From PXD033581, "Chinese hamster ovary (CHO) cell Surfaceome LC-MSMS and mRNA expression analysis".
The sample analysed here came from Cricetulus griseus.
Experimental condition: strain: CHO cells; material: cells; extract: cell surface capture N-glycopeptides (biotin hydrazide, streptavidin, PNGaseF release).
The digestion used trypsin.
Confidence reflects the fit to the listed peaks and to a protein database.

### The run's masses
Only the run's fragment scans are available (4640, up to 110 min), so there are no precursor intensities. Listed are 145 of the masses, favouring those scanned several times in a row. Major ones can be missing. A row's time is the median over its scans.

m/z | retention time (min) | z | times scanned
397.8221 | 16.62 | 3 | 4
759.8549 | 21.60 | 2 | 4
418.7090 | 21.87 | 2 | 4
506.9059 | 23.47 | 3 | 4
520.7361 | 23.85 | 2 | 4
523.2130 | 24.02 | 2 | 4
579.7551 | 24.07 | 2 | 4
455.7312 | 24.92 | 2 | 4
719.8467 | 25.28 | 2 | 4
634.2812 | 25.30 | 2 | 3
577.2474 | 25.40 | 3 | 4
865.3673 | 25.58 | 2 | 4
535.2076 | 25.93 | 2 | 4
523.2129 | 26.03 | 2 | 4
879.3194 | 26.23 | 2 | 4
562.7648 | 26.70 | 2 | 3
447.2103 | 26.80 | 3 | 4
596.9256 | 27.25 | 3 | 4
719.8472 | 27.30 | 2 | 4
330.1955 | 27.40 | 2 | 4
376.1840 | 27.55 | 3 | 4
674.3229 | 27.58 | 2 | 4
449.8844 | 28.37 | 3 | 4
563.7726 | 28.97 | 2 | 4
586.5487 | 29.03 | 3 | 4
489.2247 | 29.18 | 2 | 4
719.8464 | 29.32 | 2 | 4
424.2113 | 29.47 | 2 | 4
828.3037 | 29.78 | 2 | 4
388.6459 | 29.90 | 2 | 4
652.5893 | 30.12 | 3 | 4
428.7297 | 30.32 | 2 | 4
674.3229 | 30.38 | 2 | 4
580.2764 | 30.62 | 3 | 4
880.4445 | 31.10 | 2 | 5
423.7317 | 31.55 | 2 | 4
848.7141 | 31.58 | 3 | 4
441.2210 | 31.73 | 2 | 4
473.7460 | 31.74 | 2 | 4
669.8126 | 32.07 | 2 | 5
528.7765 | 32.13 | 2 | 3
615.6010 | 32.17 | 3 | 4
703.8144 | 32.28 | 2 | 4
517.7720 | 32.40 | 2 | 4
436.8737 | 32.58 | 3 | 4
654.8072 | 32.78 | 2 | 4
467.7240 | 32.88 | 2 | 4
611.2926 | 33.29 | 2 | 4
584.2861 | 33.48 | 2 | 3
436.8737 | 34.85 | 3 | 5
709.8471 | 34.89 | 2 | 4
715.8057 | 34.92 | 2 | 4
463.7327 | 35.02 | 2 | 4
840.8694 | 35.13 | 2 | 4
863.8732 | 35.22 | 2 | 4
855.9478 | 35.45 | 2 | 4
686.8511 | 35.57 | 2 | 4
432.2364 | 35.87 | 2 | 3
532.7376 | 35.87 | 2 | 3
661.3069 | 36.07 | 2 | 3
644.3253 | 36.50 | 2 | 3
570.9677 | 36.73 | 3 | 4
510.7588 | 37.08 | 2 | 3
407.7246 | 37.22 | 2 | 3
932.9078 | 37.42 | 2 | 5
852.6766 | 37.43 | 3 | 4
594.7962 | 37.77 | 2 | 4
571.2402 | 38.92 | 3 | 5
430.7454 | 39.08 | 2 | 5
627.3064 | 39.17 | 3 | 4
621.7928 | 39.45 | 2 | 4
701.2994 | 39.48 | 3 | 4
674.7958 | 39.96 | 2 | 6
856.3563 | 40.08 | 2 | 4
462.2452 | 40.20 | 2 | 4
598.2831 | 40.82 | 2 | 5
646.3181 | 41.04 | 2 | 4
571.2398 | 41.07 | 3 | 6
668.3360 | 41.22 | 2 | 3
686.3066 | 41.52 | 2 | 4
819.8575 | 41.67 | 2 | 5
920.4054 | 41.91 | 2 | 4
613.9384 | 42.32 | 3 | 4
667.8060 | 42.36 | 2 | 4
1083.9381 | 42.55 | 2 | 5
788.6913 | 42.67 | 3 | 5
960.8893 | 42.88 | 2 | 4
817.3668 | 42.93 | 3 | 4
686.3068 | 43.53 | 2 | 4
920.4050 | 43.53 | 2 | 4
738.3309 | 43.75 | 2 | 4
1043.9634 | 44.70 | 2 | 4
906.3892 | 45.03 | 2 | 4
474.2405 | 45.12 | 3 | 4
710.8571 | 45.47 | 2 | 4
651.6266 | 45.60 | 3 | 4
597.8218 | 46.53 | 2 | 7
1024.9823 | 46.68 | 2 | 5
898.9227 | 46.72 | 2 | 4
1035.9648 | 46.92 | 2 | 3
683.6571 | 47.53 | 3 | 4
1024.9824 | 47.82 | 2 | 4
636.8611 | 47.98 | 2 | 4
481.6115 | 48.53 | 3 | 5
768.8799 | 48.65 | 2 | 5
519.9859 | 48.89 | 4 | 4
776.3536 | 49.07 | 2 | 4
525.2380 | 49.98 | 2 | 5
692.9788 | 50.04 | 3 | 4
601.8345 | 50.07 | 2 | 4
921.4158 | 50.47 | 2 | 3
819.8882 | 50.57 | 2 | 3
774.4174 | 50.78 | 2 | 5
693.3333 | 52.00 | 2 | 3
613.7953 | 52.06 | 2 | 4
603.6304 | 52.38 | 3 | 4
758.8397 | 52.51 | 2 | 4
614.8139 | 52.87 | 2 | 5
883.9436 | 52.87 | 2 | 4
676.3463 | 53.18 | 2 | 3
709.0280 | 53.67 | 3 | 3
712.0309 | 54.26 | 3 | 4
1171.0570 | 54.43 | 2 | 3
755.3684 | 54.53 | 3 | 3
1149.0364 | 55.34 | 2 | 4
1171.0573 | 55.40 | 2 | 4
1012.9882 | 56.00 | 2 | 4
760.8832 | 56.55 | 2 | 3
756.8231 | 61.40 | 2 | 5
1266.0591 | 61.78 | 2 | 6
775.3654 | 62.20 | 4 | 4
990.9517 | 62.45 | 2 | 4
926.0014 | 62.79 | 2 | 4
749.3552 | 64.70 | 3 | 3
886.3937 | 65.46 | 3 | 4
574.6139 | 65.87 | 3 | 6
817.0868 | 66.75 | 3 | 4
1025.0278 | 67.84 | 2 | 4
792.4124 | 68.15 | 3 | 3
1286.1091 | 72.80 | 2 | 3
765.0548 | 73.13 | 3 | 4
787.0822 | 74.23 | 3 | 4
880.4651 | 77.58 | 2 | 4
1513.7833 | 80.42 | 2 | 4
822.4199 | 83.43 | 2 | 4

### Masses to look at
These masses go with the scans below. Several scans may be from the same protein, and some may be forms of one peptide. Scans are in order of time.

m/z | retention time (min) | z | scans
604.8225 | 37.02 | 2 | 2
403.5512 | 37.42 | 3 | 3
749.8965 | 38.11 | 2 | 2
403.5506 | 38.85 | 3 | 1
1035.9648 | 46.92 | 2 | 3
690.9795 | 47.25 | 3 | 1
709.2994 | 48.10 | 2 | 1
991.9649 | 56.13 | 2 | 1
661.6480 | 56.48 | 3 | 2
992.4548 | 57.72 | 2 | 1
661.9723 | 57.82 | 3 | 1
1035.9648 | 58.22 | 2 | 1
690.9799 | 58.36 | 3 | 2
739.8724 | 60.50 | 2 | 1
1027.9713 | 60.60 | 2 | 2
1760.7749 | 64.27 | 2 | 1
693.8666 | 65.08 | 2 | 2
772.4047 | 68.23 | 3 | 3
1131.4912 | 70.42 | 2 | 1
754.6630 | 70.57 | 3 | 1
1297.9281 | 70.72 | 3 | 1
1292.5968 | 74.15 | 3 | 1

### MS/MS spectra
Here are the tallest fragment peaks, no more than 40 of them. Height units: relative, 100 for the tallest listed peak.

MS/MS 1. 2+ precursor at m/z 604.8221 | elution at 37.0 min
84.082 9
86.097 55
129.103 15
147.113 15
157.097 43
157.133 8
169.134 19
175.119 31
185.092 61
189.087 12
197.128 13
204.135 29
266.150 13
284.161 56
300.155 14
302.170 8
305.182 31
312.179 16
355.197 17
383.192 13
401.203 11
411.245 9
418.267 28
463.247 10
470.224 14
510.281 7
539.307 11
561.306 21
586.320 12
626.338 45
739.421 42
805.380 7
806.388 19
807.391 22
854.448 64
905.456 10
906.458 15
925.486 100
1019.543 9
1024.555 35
First choice: SPVAN(deam)LSQVHR
Posterior probability: 99%
From: Receptor-type tyrosine-protein phosphatase eta (A0A8C2QPF6)
Identified fragments: imm L/I at 86.097 | a2 at 157.097 | int(PV-CO) at 169.134 | y1 at 175.119 | b2 at 185.092 | int(PV) at 197.128 | b3-H2O at 266.150 | b3 at 284.161 | int(AN(deam)L) at 300.155 | y2 at 312.179 | b4 at 355.197 | int(PVAN(deam)) at 383.192 | y3 at 411.245 | y8++ at 463.247 | b5 at 470.224 | y4 at 539.307 | y10++ at 561.306 | y5 at 626.338 | y6 at 739.421 | y7 at 854.448 | y8 at 925.486 | y9 at 1024.555

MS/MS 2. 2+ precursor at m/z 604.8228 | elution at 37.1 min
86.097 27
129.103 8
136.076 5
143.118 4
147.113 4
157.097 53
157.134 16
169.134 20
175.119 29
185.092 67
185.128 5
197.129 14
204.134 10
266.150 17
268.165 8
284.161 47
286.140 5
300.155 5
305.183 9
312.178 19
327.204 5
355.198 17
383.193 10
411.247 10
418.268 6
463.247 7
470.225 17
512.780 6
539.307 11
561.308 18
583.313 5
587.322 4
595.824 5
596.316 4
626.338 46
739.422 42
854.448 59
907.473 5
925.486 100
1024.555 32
The same precursor as scan 1 and at about the same time. The peaks in common include that scan's y4, y5, y6, y7, y8, y8++, y9 and y10++.
First choice: SPVAN(deam)LSQVHR
Posterior probability: 99%
From: Receptor-type tyrosine-protein phosphatase eta (A0A8C2QPF6)
Identified fragments: imm L/I at 86.097 | a2 at 157.097 | int(PV-CO) at 169.134 | y1 at 175.119 | b2 at 185.092 | int(PV) at 197.129 | b3-H2O at 266.150 | int(PVA) at 268.165 | b3 at 284.161 | int(VAN(deam)) at 286.140 | int(AN(deam)L) at 300.155 | y2 at 312.178 | a4 at 327.204 | b4 at 355.198 | int(PVAN(deam)) at 383.193 | y3 at 411.247 | y8++ at 463.247 | b5 at 470.225 | y9++ at 512.780 | y4 at 539.307 | y10++ at 561.308 | b6 at 583.313 | prec-H2O++ at 595.824 | prec-NH3++ at 596.316 | y5 at 626.338 | y6 at 739.422 | y7 at 854.448 | y8-H2O at 907.473 | y8 at 925.486 | y9 at 1024.555

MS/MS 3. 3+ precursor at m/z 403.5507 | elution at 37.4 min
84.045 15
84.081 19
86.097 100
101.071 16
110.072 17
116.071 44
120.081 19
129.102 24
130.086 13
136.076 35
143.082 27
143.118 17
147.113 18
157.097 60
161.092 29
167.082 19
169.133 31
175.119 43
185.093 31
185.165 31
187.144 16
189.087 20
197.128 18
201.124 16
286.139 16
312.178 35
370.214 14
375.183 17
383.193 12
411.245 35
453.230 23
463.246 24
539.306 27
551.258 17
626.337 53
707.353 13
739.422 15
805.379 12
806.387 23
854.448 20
Same neutral mass as scan 1, at another charge and at about the same time. Recurring here: scan 1's y1, y2, y3, y4, y5, y6, y7 and y8++.
First choice: SPVAN(deam)LSQVHR
Posterior probability: 99%
From: Receptor-type tyrosine-protein phosphatase eta (A0A8C2QPF6)
Identified fragments: imm Q-NH3 at 84.045 | imm L/I at 86.097 | imm Q at 101.071 | imm H at 110.072 | a2 at 157.097 | b2-H2O at 167.082 | int(PV-CO) at 169.133 | y1 at 175.119 | b2 at 185.093 | int(PV) at 197.128 | int(LS) at 201.124 | int(VAN(deam)) at 286.139 | y2 at 312.178 | y6++ at 370.214 | int(PVAN(deam)) at 383.193 | y3 at 411.245 | y8++ at 463.246 | y4 at 539.306 | y5 at 626.337 | y6 at 739.422 | y7 at 854.448

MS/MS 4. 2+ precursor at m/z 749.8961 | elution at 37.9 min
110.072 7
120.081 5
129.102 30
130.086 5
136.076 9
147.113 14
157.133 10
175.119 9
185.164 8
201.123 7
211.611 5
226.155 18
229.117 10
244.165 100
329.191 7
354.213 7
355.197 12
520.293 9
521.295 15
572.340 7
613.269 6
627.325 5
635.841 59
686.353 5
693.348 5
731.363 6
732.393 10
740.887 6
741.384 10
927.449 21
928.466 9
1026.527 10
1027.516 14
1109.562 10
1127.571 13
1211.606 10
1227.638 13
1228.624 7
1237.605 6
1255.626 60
First choice: LDVGVGRDN(deam)VTQPK
Posterior probability: 95%
From: Metal cation symporter ZIP14 (Slc39a14, A0A8C2MQ63)
Identified fragments: y1-H2O at 129.102 | y1-NH3 at 130.086 | y1 at 147.113 | a2 at 201.123 | y2-H2O at 226.155 | b2 at 229.117 | y2 at 244.165 | y3-H2O at 354.213 | y3-NH3 at 355.197 | y5 at 572.340 | y12-NH3++ at 627.325 | y12++ at 635.841 | y13++ at 693.348 | prec-H2O++ at 740.887 | prec-NH3++ at 741.384 | b9 at 927.449 | b10 at 1026.527 | b11-H2O at 1109.562 | b11 at 1127.571 | a12 at 1227.638 | b12-H2O at 1237.605 | b12 at 1255.626

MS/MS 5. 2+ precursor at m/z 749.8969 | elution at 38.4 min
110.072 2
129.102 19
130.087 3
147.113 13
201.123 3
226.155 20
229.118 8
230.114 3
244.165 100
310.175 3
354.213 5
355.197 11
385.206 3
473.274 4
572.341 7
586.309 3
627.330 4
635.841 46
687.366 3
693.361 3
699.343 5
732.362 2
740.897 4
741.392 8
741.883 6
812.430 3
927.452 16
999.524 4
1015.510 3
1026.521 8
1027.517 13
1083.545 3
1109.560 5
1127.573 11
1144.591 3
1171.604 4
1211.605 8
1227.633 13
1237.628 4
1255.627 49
The same precursor as scan 4. Recurring here: that scan's b10, b11, b12, y1, y2, y5, y12++ and y13++.
First choice: LDVGVGRDN(deam)VTQPK
Posterior probability: 99%
From: Metal cation symporter ZIP14 (Slc39a14, A0A8C2MQ63)
Identified fragments: y1-H2O at 129.102 | y1-NH3 at 130.087 | y1 at 147.113 | a2 at 201.123 | y2-H2O at 226.155 | b2 at 229.118 | int(TQ) at 230.114 | y2 at 244.165 | b3-H2O at 310.175 | y3-H2O at 354.213 | y3-NH3 at 355.197 | b4 at 385.206 | y4 at 473.274 | y5 at 572.341 | y11++ at 586.309 | y12-NH3++ at 627.330 | y12++ at 635.841 | y6 at 687.366 | y13++ at 693.361 | prec-H2O++ at 740.897 | b8 at 812.430 | b9 at 927.452 | y9 at 1015.510 | b10 at 1026.521 | b11-H2O at 1109.560 | b11 at 1127.573 | y11 at 1171.604 | a12 at 1227.633 | b12-H2O at 1237.628 | b12 at 1255.627

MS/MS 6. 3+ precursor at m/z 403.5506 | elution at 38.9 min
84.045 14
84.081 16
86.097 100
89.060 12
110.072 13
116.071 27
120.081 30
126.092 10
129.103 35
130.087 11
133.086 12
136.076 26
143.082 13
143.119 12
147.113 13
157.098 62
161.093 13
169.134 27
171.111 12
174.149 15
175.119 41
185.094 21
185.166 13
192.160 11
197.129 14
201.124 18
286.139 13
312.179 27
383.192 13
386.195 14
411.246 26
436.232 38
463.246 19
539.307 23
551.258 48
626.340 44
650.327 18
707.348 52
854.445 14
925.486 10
The same precursor as scan 3. Shared peaks include that scan's b2, y1, y2, y3, y4, y5, y7 and y8++.
First choice: SPVAN(deam)LSQVHR
Posterior probability: 98%
From: Receptor-type tyrosine-protein phosphatase eta (A0A8C2QPF6)
Identified fragments: imm Q-NH3 at 84.045 | imm L/I at 86.097 | imm H at 110.072 | a2 at 157.098 | int(PV-CO) at 169.134 | y1 at 175.119 | b2 at 185.094 | int(PV) at 197.129 | int(LS) at 201.124 | int(VAN(deam)) at 286.139 | y2 at 312.179 | int(PVAN(deam)) at 383.192 | y3 at 411.246 | y8++ at 463.246 | y4 at 539.307 | y5 at 626.340 | y7 at 854.445 | y8 at 925.486

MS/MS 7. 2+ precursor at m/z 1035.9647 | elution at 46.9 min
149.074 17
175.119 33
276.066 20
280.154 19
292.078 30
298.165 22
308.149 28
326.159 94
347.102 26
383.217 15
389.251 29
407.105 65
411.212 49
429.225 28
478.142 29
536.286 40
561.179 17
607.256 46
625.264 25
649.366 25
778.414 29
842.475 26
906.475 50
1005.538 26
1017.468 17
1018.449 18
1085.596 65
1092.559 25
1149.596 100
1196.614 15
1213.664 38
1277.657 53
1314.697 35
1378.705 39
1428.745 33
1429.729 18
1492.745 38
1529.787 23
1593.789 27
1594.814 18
First choice: MC[+58.0055]NATNTQGSVQEIM[+15.9949]TLR
Posterior probability: 90%
From: Basigin (BSG, Q99PA3)
Identified fragments: y1 at 175.119 | int(C[+58.0055]N) at 276.066 | int(C[+58.0055]NA) at 347.102 | y3 at 389.251 | b3 at 407.105 | b4 at 478.142 | y4 at 536.286 | b5-H2O at 561.179 | y5 at 649.366 | y6 at 778.414 | y7-CH4SO at 842.475 | y7 at 906.475 | y8 at 1005.538 | y10-CH4SO at 1085.596 | y10 at 1149.596 | y11 at 1277.657 | y12-CH4SO at 1314.697 | y12 at 1378.705 | y13-CH4SO at 1428.745 | y13 at 1492.745 | y14-CH4SO at 1529.787 | y14 at 1593.789

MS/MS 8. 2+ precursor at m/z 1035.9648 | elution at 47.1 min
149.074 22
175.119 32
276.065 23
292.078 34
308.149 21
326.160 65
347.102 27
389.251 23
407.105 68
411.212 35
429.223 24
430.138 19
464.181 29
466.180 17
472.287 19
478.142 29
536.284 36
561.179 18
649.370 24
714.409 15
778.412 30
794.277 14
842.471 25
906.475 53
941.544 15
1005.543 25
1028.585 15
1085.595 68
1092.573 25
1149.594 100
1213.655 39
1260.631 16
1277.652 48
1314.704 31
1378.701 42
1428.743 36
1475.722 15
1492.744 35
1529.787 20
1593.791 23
Same precursor as scan 7 and at about the same time. The peaks in common include scan 7's y6, y7, y8, y10, y11, y12, y13 and y14.
First choice: MC[+58.0055]NATNTQGSVQEIM[+15.9949]TLR
Posterior probability: 90%
From: Basigin (BSG, Q99PA3)
Identified fragments: y1 at 175.119 | int(C[+58.0055]N) at 276.065 | int(C[+58.0055]NA) at 347.102 | y3 at 389.251 | b3 at 407.105 | y4-CH4SO at 472.287 | b4 at 478.142 | y4 at 536.284 | b5-H2O at 561.179 | y5 at 649.370 | y6-CH4SO at 714.409 | y6 at 778.412 | b7 at 794.277 | y7-CH4SO at 842.471 | y7 at 906.475 | y8-CH4SO at 941.544 | y8 at 1005.543 | y10-CH4SO at 1085.595 | y9 at 1092.573 | y10 at 1149.594 | y11-CH4SO at 1213.655 | y11-NH3 at 1260.631 | y11 at 1277.652 | y12-CH4SO at 1314.704 | y12 at 1378.701 | y13-CH4SO at 1428.743 | y13-NH3 at 1475.722 | y13 at 1492.744 | y14-CH4SO at 1529.787 | y14 at 1593.791

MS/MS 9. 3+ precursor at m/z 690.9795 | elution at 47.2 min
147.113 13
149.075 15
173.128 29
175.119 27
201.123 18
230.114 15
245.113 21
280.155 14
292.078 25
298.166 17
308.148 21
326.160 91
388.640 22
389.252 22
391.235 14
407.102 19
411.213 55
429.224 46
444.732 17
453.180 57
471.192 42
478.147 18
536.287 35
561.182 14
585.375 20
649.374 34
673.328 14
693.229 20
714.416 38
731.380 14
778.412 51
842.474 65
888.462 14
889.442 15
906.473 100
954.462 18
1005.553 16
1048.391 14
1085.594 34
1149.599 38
Same neutral mass as scan 8, in a different charge state and at about the same time. The peaks in common include that scan's y1, y3, y4, y5, y6, y7, y8 and y10.
First choice: MC[+58.0055]NATNTQGSVQEIM[+15.9949]TLR
Posterior probability: 90%
From: Basigin (BSG, Q99PA3)
Identified fragments: y1 at 175.119 | y3 at 389.252 | b3 at 407.102 | y7-H2O++ at 444.732 | b4 at 478.147 | y4 at 536.287 | b5-H2O at 561.182 | y5-CH4SO at 585.375 | y5 at 649.374 | b6 at 693.229 | y6-CH4SO at 714.416 | y6 at 778.412 | y7-CH4SO at 842.474 | y7-H2O at 888.462 | y7-NH3 at 889.442 | y7 at 906.473 | y8 at 1005.553 | b10-H2O at 1048.391 | y10-CH4SO at 1085.594 | y10 at 1149.599

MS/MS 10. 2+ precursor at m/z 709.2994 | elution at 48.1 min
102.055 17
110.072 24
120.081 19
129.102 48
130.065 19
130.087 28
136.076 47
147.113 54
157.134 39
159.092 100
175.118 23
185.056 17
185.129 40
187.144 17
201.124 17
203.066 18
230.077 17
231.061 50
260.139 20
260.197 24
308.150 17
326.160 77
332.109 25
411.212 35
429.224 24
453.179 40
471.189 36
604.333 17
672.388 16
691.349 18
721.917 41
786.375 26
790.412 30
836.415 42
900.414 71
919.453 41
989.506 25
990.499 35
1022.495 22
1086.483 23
First choice: N(deam)DTWNN(deam)M(ox)TYLK
Posterior probability: 90%
From: Receptor-type tyrosine-protein phosphatase eta (A0A8C2QPF6)
Identified fragments: y1-H2O at 129.102 | y1-NH3 at 130.087 | imm Y at 136.076 | y1 at 147.113 | imm W at 159.092 | a2 at 203.066 | b2 at 231.061 | y2 at 260.197 | b3 at 332.109 | y6 at 786.375 | y7-CH4SO at 836.415 | y7 at 900.414 | y8-CH4SO at 1022.495 | y8 at 1086.483

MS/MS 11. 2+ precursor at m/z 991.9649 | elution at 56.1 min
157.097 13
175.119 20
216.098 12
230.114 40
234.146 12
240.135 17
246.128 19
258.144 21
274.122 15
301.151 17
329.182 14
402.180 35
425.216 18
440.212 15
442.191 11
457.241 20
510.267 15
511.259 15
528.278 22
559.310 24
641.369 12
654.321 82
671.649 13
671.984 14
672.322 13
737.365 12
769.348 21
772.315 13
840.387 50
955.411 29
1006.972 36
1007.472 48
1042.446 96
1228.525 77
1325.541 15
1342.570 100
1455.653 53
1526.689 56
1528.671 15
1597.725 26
First choice: GVTQAALNWSDAN(deam)GTASYR
Posterior probability: 99%
From: Receptor-type tyrosine-protein phosphatase eta (A0A8C2QPF6)
Identified fragments: b2 at 157.097 | y1 at 175.119 | int(TQ) at 230.114 | b3-H2O at 240.135 | b3 at 258.144 | int(TQA) at 301.151 | int(VTQ) at 329.182 | y3 at 425.216 | b5-NH3 at 440.212 | b5 at 457.241 | b6-H2O at 510.267 | b6 at 528.278 | b7 at 641.369 | y6 at 654.321 | y7 at 769.348 | y8 at 840.387 | y9 at 955.411 | y10 at 1042.446 | y11 at 1228.525 | y12-NH3 at 1325.541 | y12 at 1342.570 | y13 at 1455.653 | y14 at 1526.689 | y15 at 1597.725

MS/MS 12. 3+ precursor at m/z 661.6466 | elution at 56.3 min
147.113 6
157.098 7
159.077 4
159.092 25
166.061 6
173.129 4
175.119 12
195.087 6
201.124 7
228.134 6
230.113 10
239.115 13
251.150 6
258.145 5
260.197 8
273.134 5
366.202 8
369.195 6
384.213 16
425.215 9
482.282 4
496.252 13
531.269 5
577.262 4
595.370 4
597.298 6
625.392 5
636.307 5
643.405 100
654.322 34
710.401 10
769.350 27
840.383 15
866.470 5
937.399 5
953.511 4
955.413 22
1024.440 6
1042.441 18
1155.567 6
Same neutral mass as scan 11, at another charge and at about the same time. Shared peaks include that scan's b3, y1, y3, y6, y7, y8, y9 and y10.
First choice: GVTQAALNWSDAN(deam)GTASYR
Posterior probability: 99%
From: Receptor-type tyrosine-protein phosphatase eta (A0A8C2QPF6)
Identified fragments: b2 at 157.098 | int(GT) at 159.077 | imm W at 159.092 | int(VT-CO) at 173.129 | y1 at 175.119 | int(VT) at 201.124 | int(LN) at 228.134 | int(TQ) at 230.113 | b3 at 258.145 | y3 at 425.215 | y4 at 496.252 | y5 at 597.298 | y6-H2O at 636.307 | y6 at 654.322 | y7 at 769.350 | y8 at 840.383 | y9-H2O at 937.399 | y9 at 955.413 | y10-H2O at 1024.440 | y10 at 1042.441

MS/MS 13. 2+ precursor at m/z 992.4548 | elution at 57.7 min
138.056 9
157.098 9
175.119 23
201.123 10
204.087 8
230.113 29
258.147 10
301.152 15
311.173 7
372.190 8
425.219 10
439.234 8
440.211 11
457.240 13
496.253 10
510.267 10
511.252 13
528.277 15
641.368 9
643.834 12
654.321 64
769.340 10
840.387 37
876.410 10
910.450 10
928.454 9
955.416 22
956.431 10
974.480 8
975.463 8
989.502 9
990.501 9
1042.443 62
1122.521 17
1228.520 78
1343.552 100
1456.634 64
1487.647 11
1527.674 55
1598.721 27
Against scan 12, this peptide measures about 0.98 Da heavier. Recurring here: scan 12's y1, y3, y4, y6, y7, y8, y9 and y10.
First choice: GVTQAALN(deam)WSDAN(deam)GTASYR
Posterior probability: 99%
From: Receptor-type tyrosine-protein phosphatase eta (A0A8C2QPF6)
Identified fragments: b2 at 157.098 | y1 at 175.119 | int(VT) at 201.123 | int(TQ) at 230.113 | b3 at 258.147 | int(TQA) at 301.152 | int(TQAA) at 372.190 | y3 at 425.219 | b5-H2O at 439.234 | b5-NH3 at 440.211 | b5 at 457.240 | y4 at 496.253 | b6-H2O at 510.267 | b6-NH3 at 511.252 | b6 at 528.277 | b7 at 641.368 | y6 at 654.321 | y7 at 769.340 | y8 at 840.387 | y9 at 955.416 | y10 at 1042.443 | y11 at 1228.520 | y12 at 1343.552 | y13 at 1456.634 | y14 at 1527.674 | y15 at 1598.721

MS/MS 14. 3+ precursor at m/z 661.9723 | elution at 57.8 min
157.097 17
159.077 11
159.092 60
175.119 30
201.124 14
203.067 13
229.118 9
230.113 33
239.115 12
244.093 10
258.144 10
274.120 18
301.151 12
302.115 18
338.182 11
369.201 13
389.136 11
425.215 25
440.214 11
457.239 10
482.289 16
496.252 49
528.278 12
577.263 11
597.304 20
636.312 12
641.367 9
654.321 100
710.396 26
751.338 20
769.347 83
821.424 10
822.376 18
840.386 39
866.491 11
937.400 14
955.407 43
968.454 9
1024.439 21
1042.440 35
The same neutral mass as scan 13, at another charge and at about the same time. Recurring here: scan 13's y1, y3, y4, y6, y7, y8, y9 and y10.
First choice: GVTQAALN(deam)WSDAN(deam)GTASYR
Posterior probability: 95%
From: Receptor-type tyrosine-protein phosphatase eta (A0A8C2QPF6)
Identified fragments: b2 at 157.097 | int(GT) at 159.077 | imm W at 159.092 | y1 at 175.119 | int(VT) at 201.124 | int(SD) at 203.067 | int(LN(deam)) at 229.118 | int(TQ) at 230.113 | int(AN(deam)G) at 244.093 | b3 at 258.144 | int(WS) at 274.120 | int(TQA) at 301.151 | int(N(deam)W) at 302.115 | y2 at 338.182 | y3 at 425.215 | b5-NH3 at 440.214 | b5 at 457.239 | y4 at 496.252 | b6 at 528.278 | y5 at 597.304 | y6-H2O at 636.312 | b7 at 641.367 | y6 at 654.321 | y7-H2O at 751.338 | y7 at 769.347 | y8-H2O at 822.376 | y8 at 840.386 | y9-H2O at 937.400 | y9 at 955.407 | y10-H2O at 1024.439 | y10 at 1042.440

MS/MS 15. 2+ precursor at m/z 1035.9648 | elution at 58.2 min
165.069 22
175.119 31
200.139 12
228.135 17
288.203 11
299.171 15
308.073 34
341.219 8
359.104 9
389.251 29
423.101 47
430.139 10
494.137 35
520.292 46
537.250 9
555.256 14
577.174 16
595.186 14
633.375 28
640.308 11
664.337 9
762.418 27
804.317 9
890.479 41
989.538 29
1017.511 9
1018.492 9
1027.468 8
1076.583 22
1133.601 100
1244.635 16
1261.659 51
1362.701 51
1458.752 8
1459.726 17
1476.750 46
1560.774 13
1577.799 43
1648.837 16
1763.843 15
First choice: M[+15.9949]C[+58.0055]NATNTQGSVQEIMTLR
Posterior probability: 90%
From: Basigin (BSG, Q99PA3)
Identified fragments: y1 at 175.119 | int(VQ-CO) at 200.139 | int(VQ) at 228.135 | y2 at 288.203 | b3-CH4SO at 359.104 | y3 at 389.251 | b3 at 423.101 | b4-CH4SO at 430.139 | b4 at 494.137 | y4 at 520.292 | b5-H2O at 577.174 | b5 at 595.186 | y5 at 633.375 | y6 at 762.418 | y7 at 890.479 | y8 at 989.538 | y9 at 1076.583 | y10 at 1133.601 | y11-NH3 at 1244.635 | y11 at 1261.659 | y12 at 1362.701 | y13-NH3 at 1459.726 | y13 at 1476.750 | y14-NH3 at 1560.774 | y14 at 1577.799 | y15 at 1648.837

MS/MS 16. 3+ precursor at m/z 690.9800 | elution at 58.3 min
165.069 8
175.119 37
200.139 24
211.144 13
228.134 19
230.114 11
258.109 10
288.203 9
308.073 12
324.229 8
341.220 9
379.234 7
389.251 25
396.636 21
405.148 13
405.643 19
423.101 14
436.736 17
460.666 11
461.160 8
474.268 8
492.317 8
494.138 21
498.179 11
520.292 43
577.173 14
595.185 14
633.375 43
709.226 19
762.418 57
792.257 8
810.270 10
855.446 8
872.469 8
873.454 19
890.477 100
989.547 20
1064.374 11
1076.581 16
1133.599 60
The same neutral mass as scan 15, at another charge and at about the same time. Shared peaks include that scan's y3, y4, y5, y6, y7, y8, y9 and y10.
First choice: M[+15.9949]C[+58.0055]NATNTQGSVQEIMTLR
Posterior probability: 90%
From: Basigin (BSG, Q99PA3)
Identified fragments: y1 at 175.119 | int(VQ-CO) at 200.139 | int(VQ) at 228.134 | int(TQ) at 230.114 | int(QE) at 258.109 | y2 at 288.203 | y3 at 389.251 | b3 at 423.101 | y7-H2O++ at 436.736 | b4 at 494.138 | y4 at 520.292 | b5-H2O at 577.173 | b5 at 595.185 | y5 at 633.375 | b6 at 709.226 | y6 at 762.418 | b7 at 810.270 | y7-H2O at 872.469 | y7-NH3 at 873.454 | y7 at 890.477 | y8 at 989.547 | b10-H2O at 1064.374 | y9 at 1076.581 | y10 at 1133.599

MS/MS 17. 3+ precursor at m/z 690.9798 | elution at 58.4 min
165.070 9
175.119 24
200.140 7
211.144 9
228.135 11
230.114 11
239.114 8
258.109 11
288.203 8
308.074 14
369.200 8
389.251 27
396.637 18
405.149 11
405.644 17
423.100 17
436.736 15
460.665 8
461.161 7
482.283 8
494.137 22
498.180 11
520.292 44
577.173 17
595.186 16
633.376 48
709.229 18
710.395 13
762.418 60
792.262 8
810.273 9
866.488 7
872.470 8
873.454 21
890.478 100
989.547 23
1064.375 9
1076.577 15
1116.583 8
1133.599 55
The same precursor as scan 16 and at about the same time. Shared peaks include scan 16's y3, y4, y5, y6, y7, y8, y9 and y10.
First choice: M[+15.9949]C[+58.0055]NATNTQGSVQEIMTLR
Posterior probability: 90%
From: Basigin (BSG, Q99PA3)
Identified fragments: y1 at 175.119 | int(VQ-CO) at 200.140 | int(VQ) at 228.135 | int(TQ) at 230.114 | int(QE) at 258.109 | y2 at 288.203 | y3 at 389.251 | b3 at 423.100 | y7-H2O++ at 436.736 | b4 at 494.137 | y4 at 520.292 | b5-H2O at 577.173 | b5 at 595.186 | y5 at 633.376 | b6 at 709.229 | y6 at 762.418 | b7-H2O at 792.262 | b7 at 810.273 | y7-H2O at 872.470 | y7-NH3 at 873.454 | y7 at 890.478 | y8 at 989.547 | b10-H2O at 1064.375 | y9 at 1076.577 | y10-NH3 at 1116.583 | y10 at 1133.599

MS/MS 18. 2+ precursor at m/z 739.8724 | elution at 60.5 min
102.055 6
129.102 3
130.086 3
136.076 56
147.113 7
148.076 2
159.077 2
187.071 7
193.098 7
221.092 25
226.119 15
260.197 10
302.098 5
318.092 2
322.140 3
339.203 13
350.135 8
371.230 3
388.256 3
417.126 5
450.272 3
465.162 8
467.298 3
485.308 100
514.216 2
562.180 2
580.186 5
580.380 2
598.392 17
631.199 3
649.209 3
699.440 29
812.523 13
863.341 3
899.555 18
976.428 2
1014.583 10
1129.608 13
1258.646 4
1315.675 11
First choice: YGEN(deam)DSLTLPQLK
Posterior probability: 99%
From: Metal cation symporter ZIP14 (Slc39a14, A0A8C2MQ63)
Identified fragments: imm E at 102.055 | y1-H2O at 129.102 | y1-NH3 at 130.086 | imm Y at 136.076 | y1 at 147.113 | int(GE-CO) at 159.077 | int(GE) at 187.071 | a2 at 193.098 | b2 at 221.092 | int(PQ) at 226.119 | y2 at 260.197 | int(GEN(deam)) at 302.098 | int(N(deam)DS) at 318.092 | a3 at 322.140 | int(LPQ) at 339.203 | b3 at 350.135 | y3-NH3 at 371.230 | y3 at 388.256 | int(GEN(deam)D) at 417.126 | b4 at 465.162 | y4-H2O at 467.298 | y4 at 485.308 | b5-H2O at 562.180 | b5 at 580.186 | y5 at 598.392 | b6-H2O at 649.209 | y6 at 699.440 | y7 at 812.523 | b8-H2O at 863.341 | y8 at 899.555 | b9-H2O at 976.428 | y9 at 1014.583 | y10 at 1129.608 | y11 at 1258.646 | y12 at 1315.675

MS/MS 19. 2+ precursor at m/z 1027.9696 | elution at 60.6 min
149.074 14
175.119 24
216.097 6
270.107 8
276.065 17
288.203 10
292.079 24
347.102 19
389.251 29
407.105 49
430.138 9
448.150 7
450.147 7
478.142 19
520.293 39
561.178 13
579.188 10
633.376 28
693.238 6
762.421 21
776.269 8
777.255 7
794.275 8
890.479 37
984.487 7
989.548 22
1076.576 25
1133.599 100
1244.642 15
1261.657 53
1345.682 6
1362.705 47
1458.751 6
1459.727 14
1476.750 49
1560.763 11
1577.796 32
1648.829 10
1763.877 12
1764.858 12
Against scan 7, this peptide measures about 15.99 Da lighter. Recurring here: scan 7's b3, b4, y1 and y3. Shifted by that mass: that scan's y4 to 520.293, y5 to 633.376, y6 to 762.421, y7 to 890.479, y8 to 989.548.
First choice: MC[+58.0055]NATNTQGSVQEIMTLR
Posterior probability: 90%
From: Basigin (BSG, Q99PA3)
Identified fragments: y1 at 175.119 | int(TN) at 216.097 | int(C[+58.0055]N) at 276.065 | y2 at 288.203 | int(C[+58.0055]NA) at 347.102 | y3 at 389.251 | b3 at 407.105 | int(C[+58.0055]NAT) at 448.150 | a4 at 450.147 | b4 at 478.142 | y4 at 520.293 | b5-H2O at 561.178 | b5 at 579.188 | y5 at 633.376 | b6 at 693.238 | y6 at 762.421 | b7-H2O at 776.269 | b7-NH3 at 777.255 | b7 at 794.275 | y7 at 890.479 | y8 at 989.548 | y9 at 1076.576 | y10 at 1133.599 | y11-NH3 at 1244.642 | y11 at 1261.657 | y12-NH3 at 1345.682 | y12 at 1362.705 | y13-H2O at 1458.751 | y13-NH3 at 1459.727 | y13 at 1476.750 | y14-NH3 at 1560.763 | y14 at 1577.796 | y15 at 1648.829

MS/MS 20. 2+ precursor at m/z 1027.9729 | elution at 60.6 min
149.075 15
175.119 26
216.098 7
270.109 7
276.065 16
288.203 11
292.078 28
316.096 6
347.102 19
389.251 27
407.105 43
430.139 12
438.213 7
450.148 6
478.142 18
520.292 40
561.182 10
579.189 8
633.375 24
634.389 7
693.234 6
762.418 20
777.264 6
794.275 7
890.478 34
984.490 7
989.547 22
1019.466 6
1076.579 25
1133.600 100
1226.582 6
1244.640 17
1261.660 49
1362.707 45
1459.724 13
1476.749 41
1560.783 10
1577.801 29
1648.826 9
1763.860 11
The same precursor as scan 19 and at about the same time. Shared peaks include that scan's y8, y9, y10, y11, y12, y13, y14 and y15.
First choice: MC[+58.0055]NATNTQGSVQEIMTLR
Posterior probability: 90%
From: Basigin (BSG, Q99PA3)
Identified fragments: y1 at 175.119 | int(TN) at 216.098 | int(C[+58.0055]N) at 276.065 | y2 at 288.203 | int(C[+58.0055]NA) at 347.102 | y3 at 389.251 | b3 at 407.105 | a4 at 450.148 | b4 at 478.142 | y4 at 520.292 | b5-H2O at 561.182 | b5 at 579.189 | y5 at 633.375 | b6 at 693.234 | y6 at 762.418 | b7 at 794.275 | y7 at 890.478 | y8 at 989.547 | prec-NH3++ at 1019.466 | y9 at 1076.579 | y10 at 1133.600 | y11-NH3 at 1244.640 | y11 at 1261.660 | y12 at 1362.707 | y13-NH3 at 1459.724 | y13 at 1476.749 | y14-NH3 at 1560.783 | y14 at 1577.801 | y15 at 1648.826

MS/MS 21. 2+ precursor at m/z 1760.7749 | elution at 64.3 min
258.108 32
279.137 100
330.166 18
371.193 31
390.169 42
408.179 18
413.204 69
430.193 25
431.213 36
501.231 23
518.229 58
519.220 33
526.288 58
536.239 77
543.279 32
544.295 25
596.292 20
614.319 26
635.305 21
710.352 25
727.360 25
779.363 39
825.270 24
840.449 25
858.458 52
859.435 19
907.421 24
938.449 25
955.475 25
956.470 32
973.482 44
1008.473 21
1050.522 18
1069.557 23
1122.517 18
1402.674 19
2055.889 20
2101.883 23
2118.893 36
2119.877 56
First choice: SELTISNLDINSDPGTYMC[+58.0055]NATNTQGSVQEIM[+15.9949]
Posterior probability: 90%
From: Basigin (BSG, Q99PA3)
Identified fragments: int(QE) at 258.108 | y2 at 279.137 | b3 at 330.166 | int(QEI) at 371.193 | y3-H2O at 390.169 | y3 at 408.179 | b4-H2O at 413.204 | int(SNLD) at 430.193 | b4 at 431.213 | y4-H2O at 518.229 | y4-NH3 at 519.220 | b5-H2O at 526.288 | y4 at 536.239 | b5 at 544.295 | y5 at 635.305 | b7-H2O at 727.360 | y7 at 779.363 | b8-H2O at 840.449 | b8 at 858.458 | y8 at 907.421 | b9-H2O at 955.475 | b9-NH3 at 956.470 | b9 at 973.482 | y9 at 1008.473 | b10-NH3 at 1069.557 | y10 at 1122.517 | b13 at 1402.674 | y19-NH3 at 2101.883 | y19 at 2118.893

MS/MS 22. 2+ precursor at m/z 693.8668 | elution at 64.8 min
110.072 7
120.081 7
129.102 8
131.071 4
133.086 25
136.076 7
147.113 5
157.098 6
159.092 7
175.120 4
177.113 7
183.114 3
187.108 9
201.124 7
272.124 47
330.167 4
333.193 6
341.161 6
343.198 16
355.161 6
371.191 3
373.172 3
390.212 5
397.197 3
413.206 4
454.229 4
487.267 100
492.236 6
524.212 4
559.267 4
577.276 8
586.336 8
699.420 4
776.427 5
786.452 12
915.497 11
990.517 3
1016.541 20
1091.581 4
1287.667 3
First choice: VGN(deam)VTESLVPGWK
Posterior probability: 99%
From: Receptor-type tyrosine-protein phosphatase eta (A0A8C2QPF6)
Identified fragments: a2 at 129.102 | y1 at 147.113 | b2 at 157.098 | imm W at 159.092 | int(VT-H2O) at 183.114 | int(VT) at 201.124 | b3 at 272.124 | int(VTE) at 330.167 | y2 at 333.193 | int(PGW) at 341.161 | a4 at 343.198 | b4 at 371.191 | int(GN(deam)VT) at 373.172 | y3 at 390.212 | b5-H2O at 454.229 | y4 at 487.267 | y5 at 586.336 | y6 at 699.420 | y7 at 786.452 | y8 at 915.497 | y9 at 1016.541 | y12 at 1287.667

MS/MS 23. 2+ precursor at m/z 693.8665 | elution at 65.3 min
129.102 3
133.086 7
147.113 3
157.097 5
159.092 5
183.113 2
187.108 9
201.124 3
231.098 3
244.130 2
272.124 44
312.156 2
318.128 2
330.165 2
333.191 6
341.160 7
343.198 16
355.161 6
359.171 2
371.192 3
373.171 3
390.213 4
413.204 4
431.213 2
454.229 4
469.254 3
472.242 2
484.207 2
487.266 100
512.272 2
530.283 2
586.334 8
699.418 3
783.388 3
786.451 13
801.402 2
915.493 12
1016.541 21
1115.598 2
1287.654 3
Same precursor as scan 22. Shared peaks include that scan's y3, y4, y5, y6, y7, y8, y9 and y12.
First choice: VGN(deam)VTESLVPGWK
Posterior probability: 99%
From: Receptor-type tyrosine-protein phosphatase eta (A0A8C2QPF6)
Identified fragments: a2 at 129.102 | y1 at 147.113 | b2 at 157.097 | imm W at 159.092 | int(VT-H2O) at 183.113 | int(VT) at 201.124 | int(TE) at 231.098 | a3 at 244.130 | b3 at 272.124 | int(VTE-H2O) at 312.156 | int(TES) at 318.128 | int(VTE) at 330.165 | y2 at 333.191 | int(PGW) at 341.160 | a4 at 343.198 | b4 at 371.192 | int(GN(deam)VT) at 373.171 | y3 at 390.213 | int(TESL) at 431.213 | b5-H2O at 454.229 | y4-H2O at 469.254 | b5 at 472.242 | y4 at 487.266 | y5 at 586.334 | y6 at 699.418 | b8-H2O at 783.388 | y7 at 786.451 | b8 at 801.402 | y8 at 915.493 | y9 at 1016.541 | y12 at 1287.654

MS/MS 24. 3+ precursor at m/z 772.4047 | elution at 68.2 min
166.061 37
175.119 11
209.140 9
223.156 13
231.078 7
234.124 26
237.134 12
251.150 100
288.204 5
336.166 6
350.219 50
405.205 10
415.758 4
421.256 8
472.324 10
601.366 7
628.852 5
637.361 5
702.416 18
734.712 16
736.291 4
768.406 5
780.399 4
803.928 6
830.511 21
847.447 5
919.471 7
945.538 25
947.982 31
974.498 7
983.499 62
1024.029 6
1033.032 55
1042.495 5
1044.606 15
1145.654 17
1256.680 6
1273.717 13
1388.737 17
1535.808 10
First choice: IHVAGGSSAFN(deam)QTVN(deam)KTEAIIR
Posterior probability: 99%
From: Receptor-type tyrosine-protein phosphatase eta (A0A8C2QPF6)
Identified fragments: y1 at 175.119 | int(HV-CO) at 209.140 | a2 at 223.156 | int(HV) at 237.134 | b2 at 251.150 | y2 at 288.204 | b3 at 350.219 | y7++ at 415.758 | b4 at 421.256 | y4 at 472.324 | y5 at 601.366 | y11-NH3++ at 628.852 | y11++ at 637.361 | y6 at 702.416 | y21+++ at 734.712 | y13++ at 768.406 | b9 at 780.399 | y14++ at 803.928 | y7 at 830.511 | y15++ at 847.447 | y17++ at 919.471 | y8 at 945.538 | y18++ at 947.982 | y19-H2O++ at 974.498 | y19++ at 983.499 | y20-H2O++ at 1024.029 | y20++ at 1033.032 | b11 at 1042.495 | y9 at 1044.606 | y10 at 1145.654 | y11-NH3 at 1256.680 | y11 at 1273.717 | y12 at 1388.737 | y13 at 1535.808

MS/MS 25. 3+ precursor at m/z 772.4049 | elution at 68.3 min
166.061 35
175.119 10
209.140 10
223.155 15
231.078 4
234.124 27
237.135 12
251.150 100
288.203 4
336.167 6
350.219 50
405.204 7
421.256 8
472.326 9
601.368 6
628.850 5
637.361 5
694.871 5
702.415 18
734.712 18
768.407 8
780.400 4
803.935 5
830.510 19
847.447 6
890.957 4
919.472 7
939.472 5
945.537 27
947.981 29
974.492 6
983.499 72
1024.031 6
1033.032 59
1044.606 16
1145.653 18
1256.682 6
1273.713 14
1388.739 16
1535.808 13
The same precursor as scan 24 and at about the same time. Shared peaks include that scan's y13, y13++, y15++, y17++, y18++, y19++, y20++ and y21+++.
First choice: IHVAGGSSAFN(deam)QTVN(deam)KTEAIIR
Posterior probability: 99%
From: Receptor-type tyrosine-protein phosphatase eta (A0A8C2QPF6)
Identified fragments: y1 at 175.119 | int(HV-CO) at 209.140 | a2 at 223.155 | int(HV) at 237.135 | b2 at 251.150 | y2 at 288.203 | b3 at 350.219 | b4 at 421.256 | y4 at 472.326 | y5 at 601.368 | y11-NH3++ at 628.850 | y11++ at 637.361 | y12++ at 694.871 | y6 at 702.415 | y21+++ at 734.712 | y13++ at 768.407 | b9 at 780.400 | y7 at 830.510 | y15++ at 847.447 | y16++ at 890.957 | y17++ at 919.472 | y18-NH3++ at 939.472 | y8 at 945.537 | y18++ at 947.981 | y19-H2O++ at 974.492 | y19++ at 983.499 | y20-H2O++ at 1024.031 | y20++ at 1033.032 | y9 at 1044.606 | y10 at 1145.653 | y11-NH3 at 1256.682 | y11 at 1273.713 | y12 at 1388.739 | y13 at 1535.808

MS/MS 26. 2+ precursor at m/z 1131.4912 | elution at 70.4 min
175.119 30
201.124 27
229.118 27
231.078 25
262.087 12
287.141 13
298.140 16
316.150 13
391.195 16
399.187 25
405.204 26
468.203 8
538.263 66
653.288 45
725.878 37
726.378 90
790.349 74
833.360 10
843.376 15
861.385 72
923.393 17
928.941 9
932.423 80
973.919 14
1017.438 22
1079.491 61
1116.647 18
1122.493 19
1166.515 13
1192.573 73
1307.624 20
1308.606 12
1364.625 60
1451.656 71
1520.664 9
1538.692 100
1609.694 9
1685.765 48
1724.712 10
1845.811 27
First choice: NLSTC[+58.0055]FSSGDLFAAHN[+0.9840]FSER
Posterior probability: 90%
From: Metal cation symporter ZIP14 (Slc39a14, A0A8C2MQ63)
Identified fragments: y1 at 175.119 | int(LS) at 201.124 | int(DL) at 229.118 | b3-NH3 at 298.140 | y3 at 391.195 | b4-NH3 at 399.187 | y4 at 538.263 | y5 at 653.288 | y6 at 790.349 | y15++ at 843.376 | y7 at 861.385 | y8 at 932.423 | y9 at 1079.491 | prec-H2O++ at 1122.493 | y10 at 1192.573 | y12 at 1364.625 | y13 at 1451.656 | y14-H2O at 1520.664 | y14 at 1538.692 | b15 at 1609.694 | y15 at 1685.765 | b16 at 1724.712

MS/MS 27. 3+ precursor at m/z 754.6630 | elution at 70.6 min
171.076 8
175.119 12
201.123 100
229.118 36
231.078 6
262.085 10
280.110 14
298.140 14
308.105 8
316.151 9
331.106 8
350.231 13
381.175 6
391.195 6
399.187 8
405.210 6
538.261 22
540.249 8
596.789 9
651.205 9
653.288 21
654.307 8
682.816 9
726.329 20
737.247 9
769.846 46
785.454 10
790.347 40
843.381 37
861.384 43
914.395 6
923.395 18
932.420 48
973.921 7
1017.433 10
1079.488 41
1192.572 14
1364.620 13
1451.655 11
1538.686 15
Same neutral mass as scan 26, in a different charge state and at about the same time. Recurring here: that scan's y7, y8, y9, y10, y12, y13, y14 and y15++.
First choice: NLSTC[+58.0055]FSSGDLFAAHN[+0.9840]FSER
Posterior probability: 90%
From: Metal cation symporter ZIP14 (Slc39a14, A0A8C2MQ63)
Identified fragments: y1 at 175.119 | int(LS) at 201.123 | int(DL) at 229.118 | b3-NH3 at 298.140 | y3 at 391.195 | b4-NH3 at 399.187 | y4 at 538.261 | y9++ at 540.249 | y10++ at 596.789 | y5 at 653.288 | y11++ at 654.307 | y12++ at 682.816 | y13++ at 726.329 | y14++ at 769.846 | y6 at 790.347 | y15++ at 843.381 | y7 at 861.384 | y8 at 932.420 | y9 at 1079.488 | y10 at 1192.572 | y12 at 1364.620 | y13 at 1451.655 | y14 at 1538.686

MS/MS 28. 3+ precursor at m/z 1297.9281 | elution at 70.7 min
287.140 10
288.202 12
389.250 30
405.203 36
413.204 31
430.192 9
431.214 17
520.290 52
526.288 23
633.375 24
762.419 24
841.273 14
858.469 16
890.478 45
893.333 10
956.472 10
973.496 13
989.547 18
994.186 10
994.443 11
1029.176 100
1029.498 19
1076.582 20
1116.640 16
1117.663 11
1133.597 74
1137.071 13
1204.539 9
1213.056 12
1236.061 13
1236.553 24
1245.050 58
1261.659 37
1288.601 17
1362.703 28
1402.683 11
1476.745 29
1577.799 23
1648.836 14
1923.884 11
First choice: SELTISNLDINSDPGTYM[+15.9949]C[+58.0055]NATNTQGSVQEIMTLR via the M+1 peak
Posterior probability: 85%
From: Basigin (BSG, Q99PA3)
Identified fragments: y2 at 288.202 | y3 at 389.250 | b4-H2O at 413.204 | int(SNLD) at 430.192 | b4 at 431.214 | y4 at 520.290 | b5-H2O at 526.288 | y5 at 633.375 | y6 at 762.419 | b8 at 858.469 | y7 at 890.478 | b9 at 973.496 | y8 at 989.547 | y9 at 1076.582 | y10 at 1133.597 | y22-CH4SO++ at 1213.056 | y22-H2O++ at 1236.061 | y22-NH3++ at 1236.553 | y22++ at 1245.050 | y11 at 1261.659 | y12 at 1362.703 | b13 at 1402.683 | y13 at 1476.745 | y14 at 1577.799 | y15 at 1648.836 | y17 at 1923.884

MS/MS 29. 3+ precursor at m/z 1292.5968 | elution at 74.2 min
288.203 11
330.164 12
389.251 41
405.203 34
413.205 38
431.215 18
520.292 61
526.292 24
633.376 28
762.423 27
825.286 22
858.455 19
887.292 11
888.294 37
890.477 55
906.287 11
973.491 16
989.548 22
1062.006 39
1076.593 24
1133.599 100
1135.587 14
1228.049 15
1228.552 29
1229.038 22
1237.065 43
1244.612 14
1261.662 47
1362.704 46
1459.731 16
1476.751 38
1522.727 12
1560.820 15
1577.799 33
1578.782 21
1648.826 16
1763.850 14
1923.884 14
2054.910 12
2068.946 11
First choice: SELTISNLDINSDPGTYMC[+58.0055]NATNTQGSVQEIMTLR via the M+1 peak
Posterior probability: 80%
Close rivals: SELTISNLDIN[+0.9840]SDPGTYMC[+58.0055]NATNTQGSVQEIMTLR (confidence 10%)
From: Basigin (BSG, Q99PA3)
Identified fragments (best match): y2 at 288.203 | b3 at 330.164 | y3 at 389.251 | b4-H2O at 413.205 | b4 at 431.215 | y4 at 520.292 | b5-H2O at 526.292 | y5 at 633.376 | y6 at 762.423 | b8 at 858.455 | y7 at 890.477 | b9 at 973.491 | y8 at 989.548 | y9 at 1076.593 | y10 at 1133.599 | y22-H2O++ at 1228.049 | y22-NH3++ at 1228.552 | y22++ at 1237.065 | y11 at 1261.662 | y12 at 1362.704 | y13-NH3 at 1459.731 | y13 at 1476.751 | y14 at 1577.799 | y15 at 1648.826 | y17 at 1923.884 | y18 at 2054.910

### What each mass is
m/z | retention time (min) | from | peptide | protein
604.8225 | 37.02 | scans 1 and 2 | SPVAN(deam)LSQVHR | Receptor-type tyrosine-protein phosphatase eta (A0A8C2QPF6)
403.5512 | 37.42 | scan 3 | SPVAN(deam)LSQVHR | Receptor-type tyrosine-protein phosphatase eta (A0A8C2QPF6)
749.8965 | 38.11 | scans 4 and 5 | LDVGVGRDN(deam)VTQPK | Slc39a14
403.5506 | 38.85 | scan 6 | SPVAN(deam)LSQVHR | Receptor-type tyrosine-protein phosphatase eta (A0A8C2QPF6)
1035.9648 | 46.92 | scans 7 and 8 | MC[+58.0055]NATNTQGSVQEIM[+15.9949]TLR | BSG
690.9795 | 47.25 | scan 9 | MC[+58.0055]NATNTQGSVQEIM[+15.9949]TLR | BSG
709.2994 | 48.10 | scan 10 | N(deam)DTWNN(deam)M(ox)TYLK | Receptor-type tyrosine-protein phosphatase eta (A0A8C2QPF6)
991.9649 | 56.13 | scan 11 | GVTQAALNWSDAN(deam)GTASYR | Receptor-type tyrosine-protein phosphatase eta (A0A8C2QPF6)
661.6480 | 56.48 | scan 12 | GVTQAALNWSDAN(deam)GTASYR | Receptor-type tyrosine-protein phosphatase eta (A0A8C2QPF6)
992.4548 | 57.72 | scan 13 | GVTQAALN(deam)WSDAN(deam)GTASYR | Receptor-type tyrosine-protein phosphatase eta (A0A8C2QPF6)
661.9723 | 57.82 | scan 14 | GVTQAALN(deam)WSDAN(deam)GTASYR | Receptor-type tyrosine-protein phosphatase eta (A0A8C2QPF6)
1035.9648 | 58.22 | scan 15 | M[+15.9949]C[+58.0055]NATNTQGSVQEIMTLR | BSG
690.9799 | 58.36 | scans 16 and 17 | M[+15.9949]C[+58.0055]NATNTQGSVQEIMTLR | BSG
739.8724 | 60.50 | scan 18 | YGEN(deam)DSLTLPQLK | Slc39a14
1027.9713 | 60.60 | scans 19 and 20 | MC[+58.0055]NATNTQGSVQEIMTLR | BSG
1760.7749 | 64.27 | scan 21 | SELTISNLDINSDPGTYMC[+58.0055]NATNTQGSVQEIM[+15.9949] | BSG
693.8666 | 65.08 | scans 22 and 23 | VGN(deam)VTESLVPGWK | Receptor-type tyrosine-protein phosphatase eta (A0A8C2QPF6)
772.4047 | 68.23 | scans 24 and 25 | IHVAGGSSAFN(deam)QTVN(deam)KTEAIIR | Receptor-type tyrosine-protein phosphatase eta (A0A8C2QPF6)
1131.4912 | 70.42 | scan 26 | NLSTC[+58.0055]FSSGDLFAAHN[+0.9840]FSER | Slc39a14
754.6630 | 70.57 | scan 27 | NLSTC[+58.0055]FSSGDLFAAHN[+0.9840]FSER | Slc39a14
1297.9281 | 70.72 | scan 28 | SELTISNLDINSDPGTYM[+15.9949]C[+58.0055]NATNTQGSVQEIMTLR via the M+1 peak | BSG
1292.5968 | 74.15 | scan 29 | SELTISNLDINSDPGTYMC[+58.0055]NATNTQGSVQEIMTLR via the M+1 peak (uncertain) | BSG

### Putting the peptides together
- Scans 1, 2, 3, 6, 10, 11, 12, 13, 14, 22, 23, 24 and 25: 5 peptides of Receptor-type tyrosine-protein phosphatase eta (A0A8C2QPF6). These scans cover residues 160-178, 223-233, 323-344, 622-634 and 677-687 of its 1255 residues.
- Scans 4, 5, 18, 26 and 27: 3 peptides of Metal cation symporter ZIP14 (Slc39a14, A0A8C2MQ63). These scans cover residues 60-72, 78-91 and 96-115 of its 500 residues.
- Scans 7, 8, 9, 15, 16, 17, 19, 20, 21, 28 and 29: 3 peptides of Basigin (BSG, Q99PA3). These scans cover residues 147-181 of its 249 residues.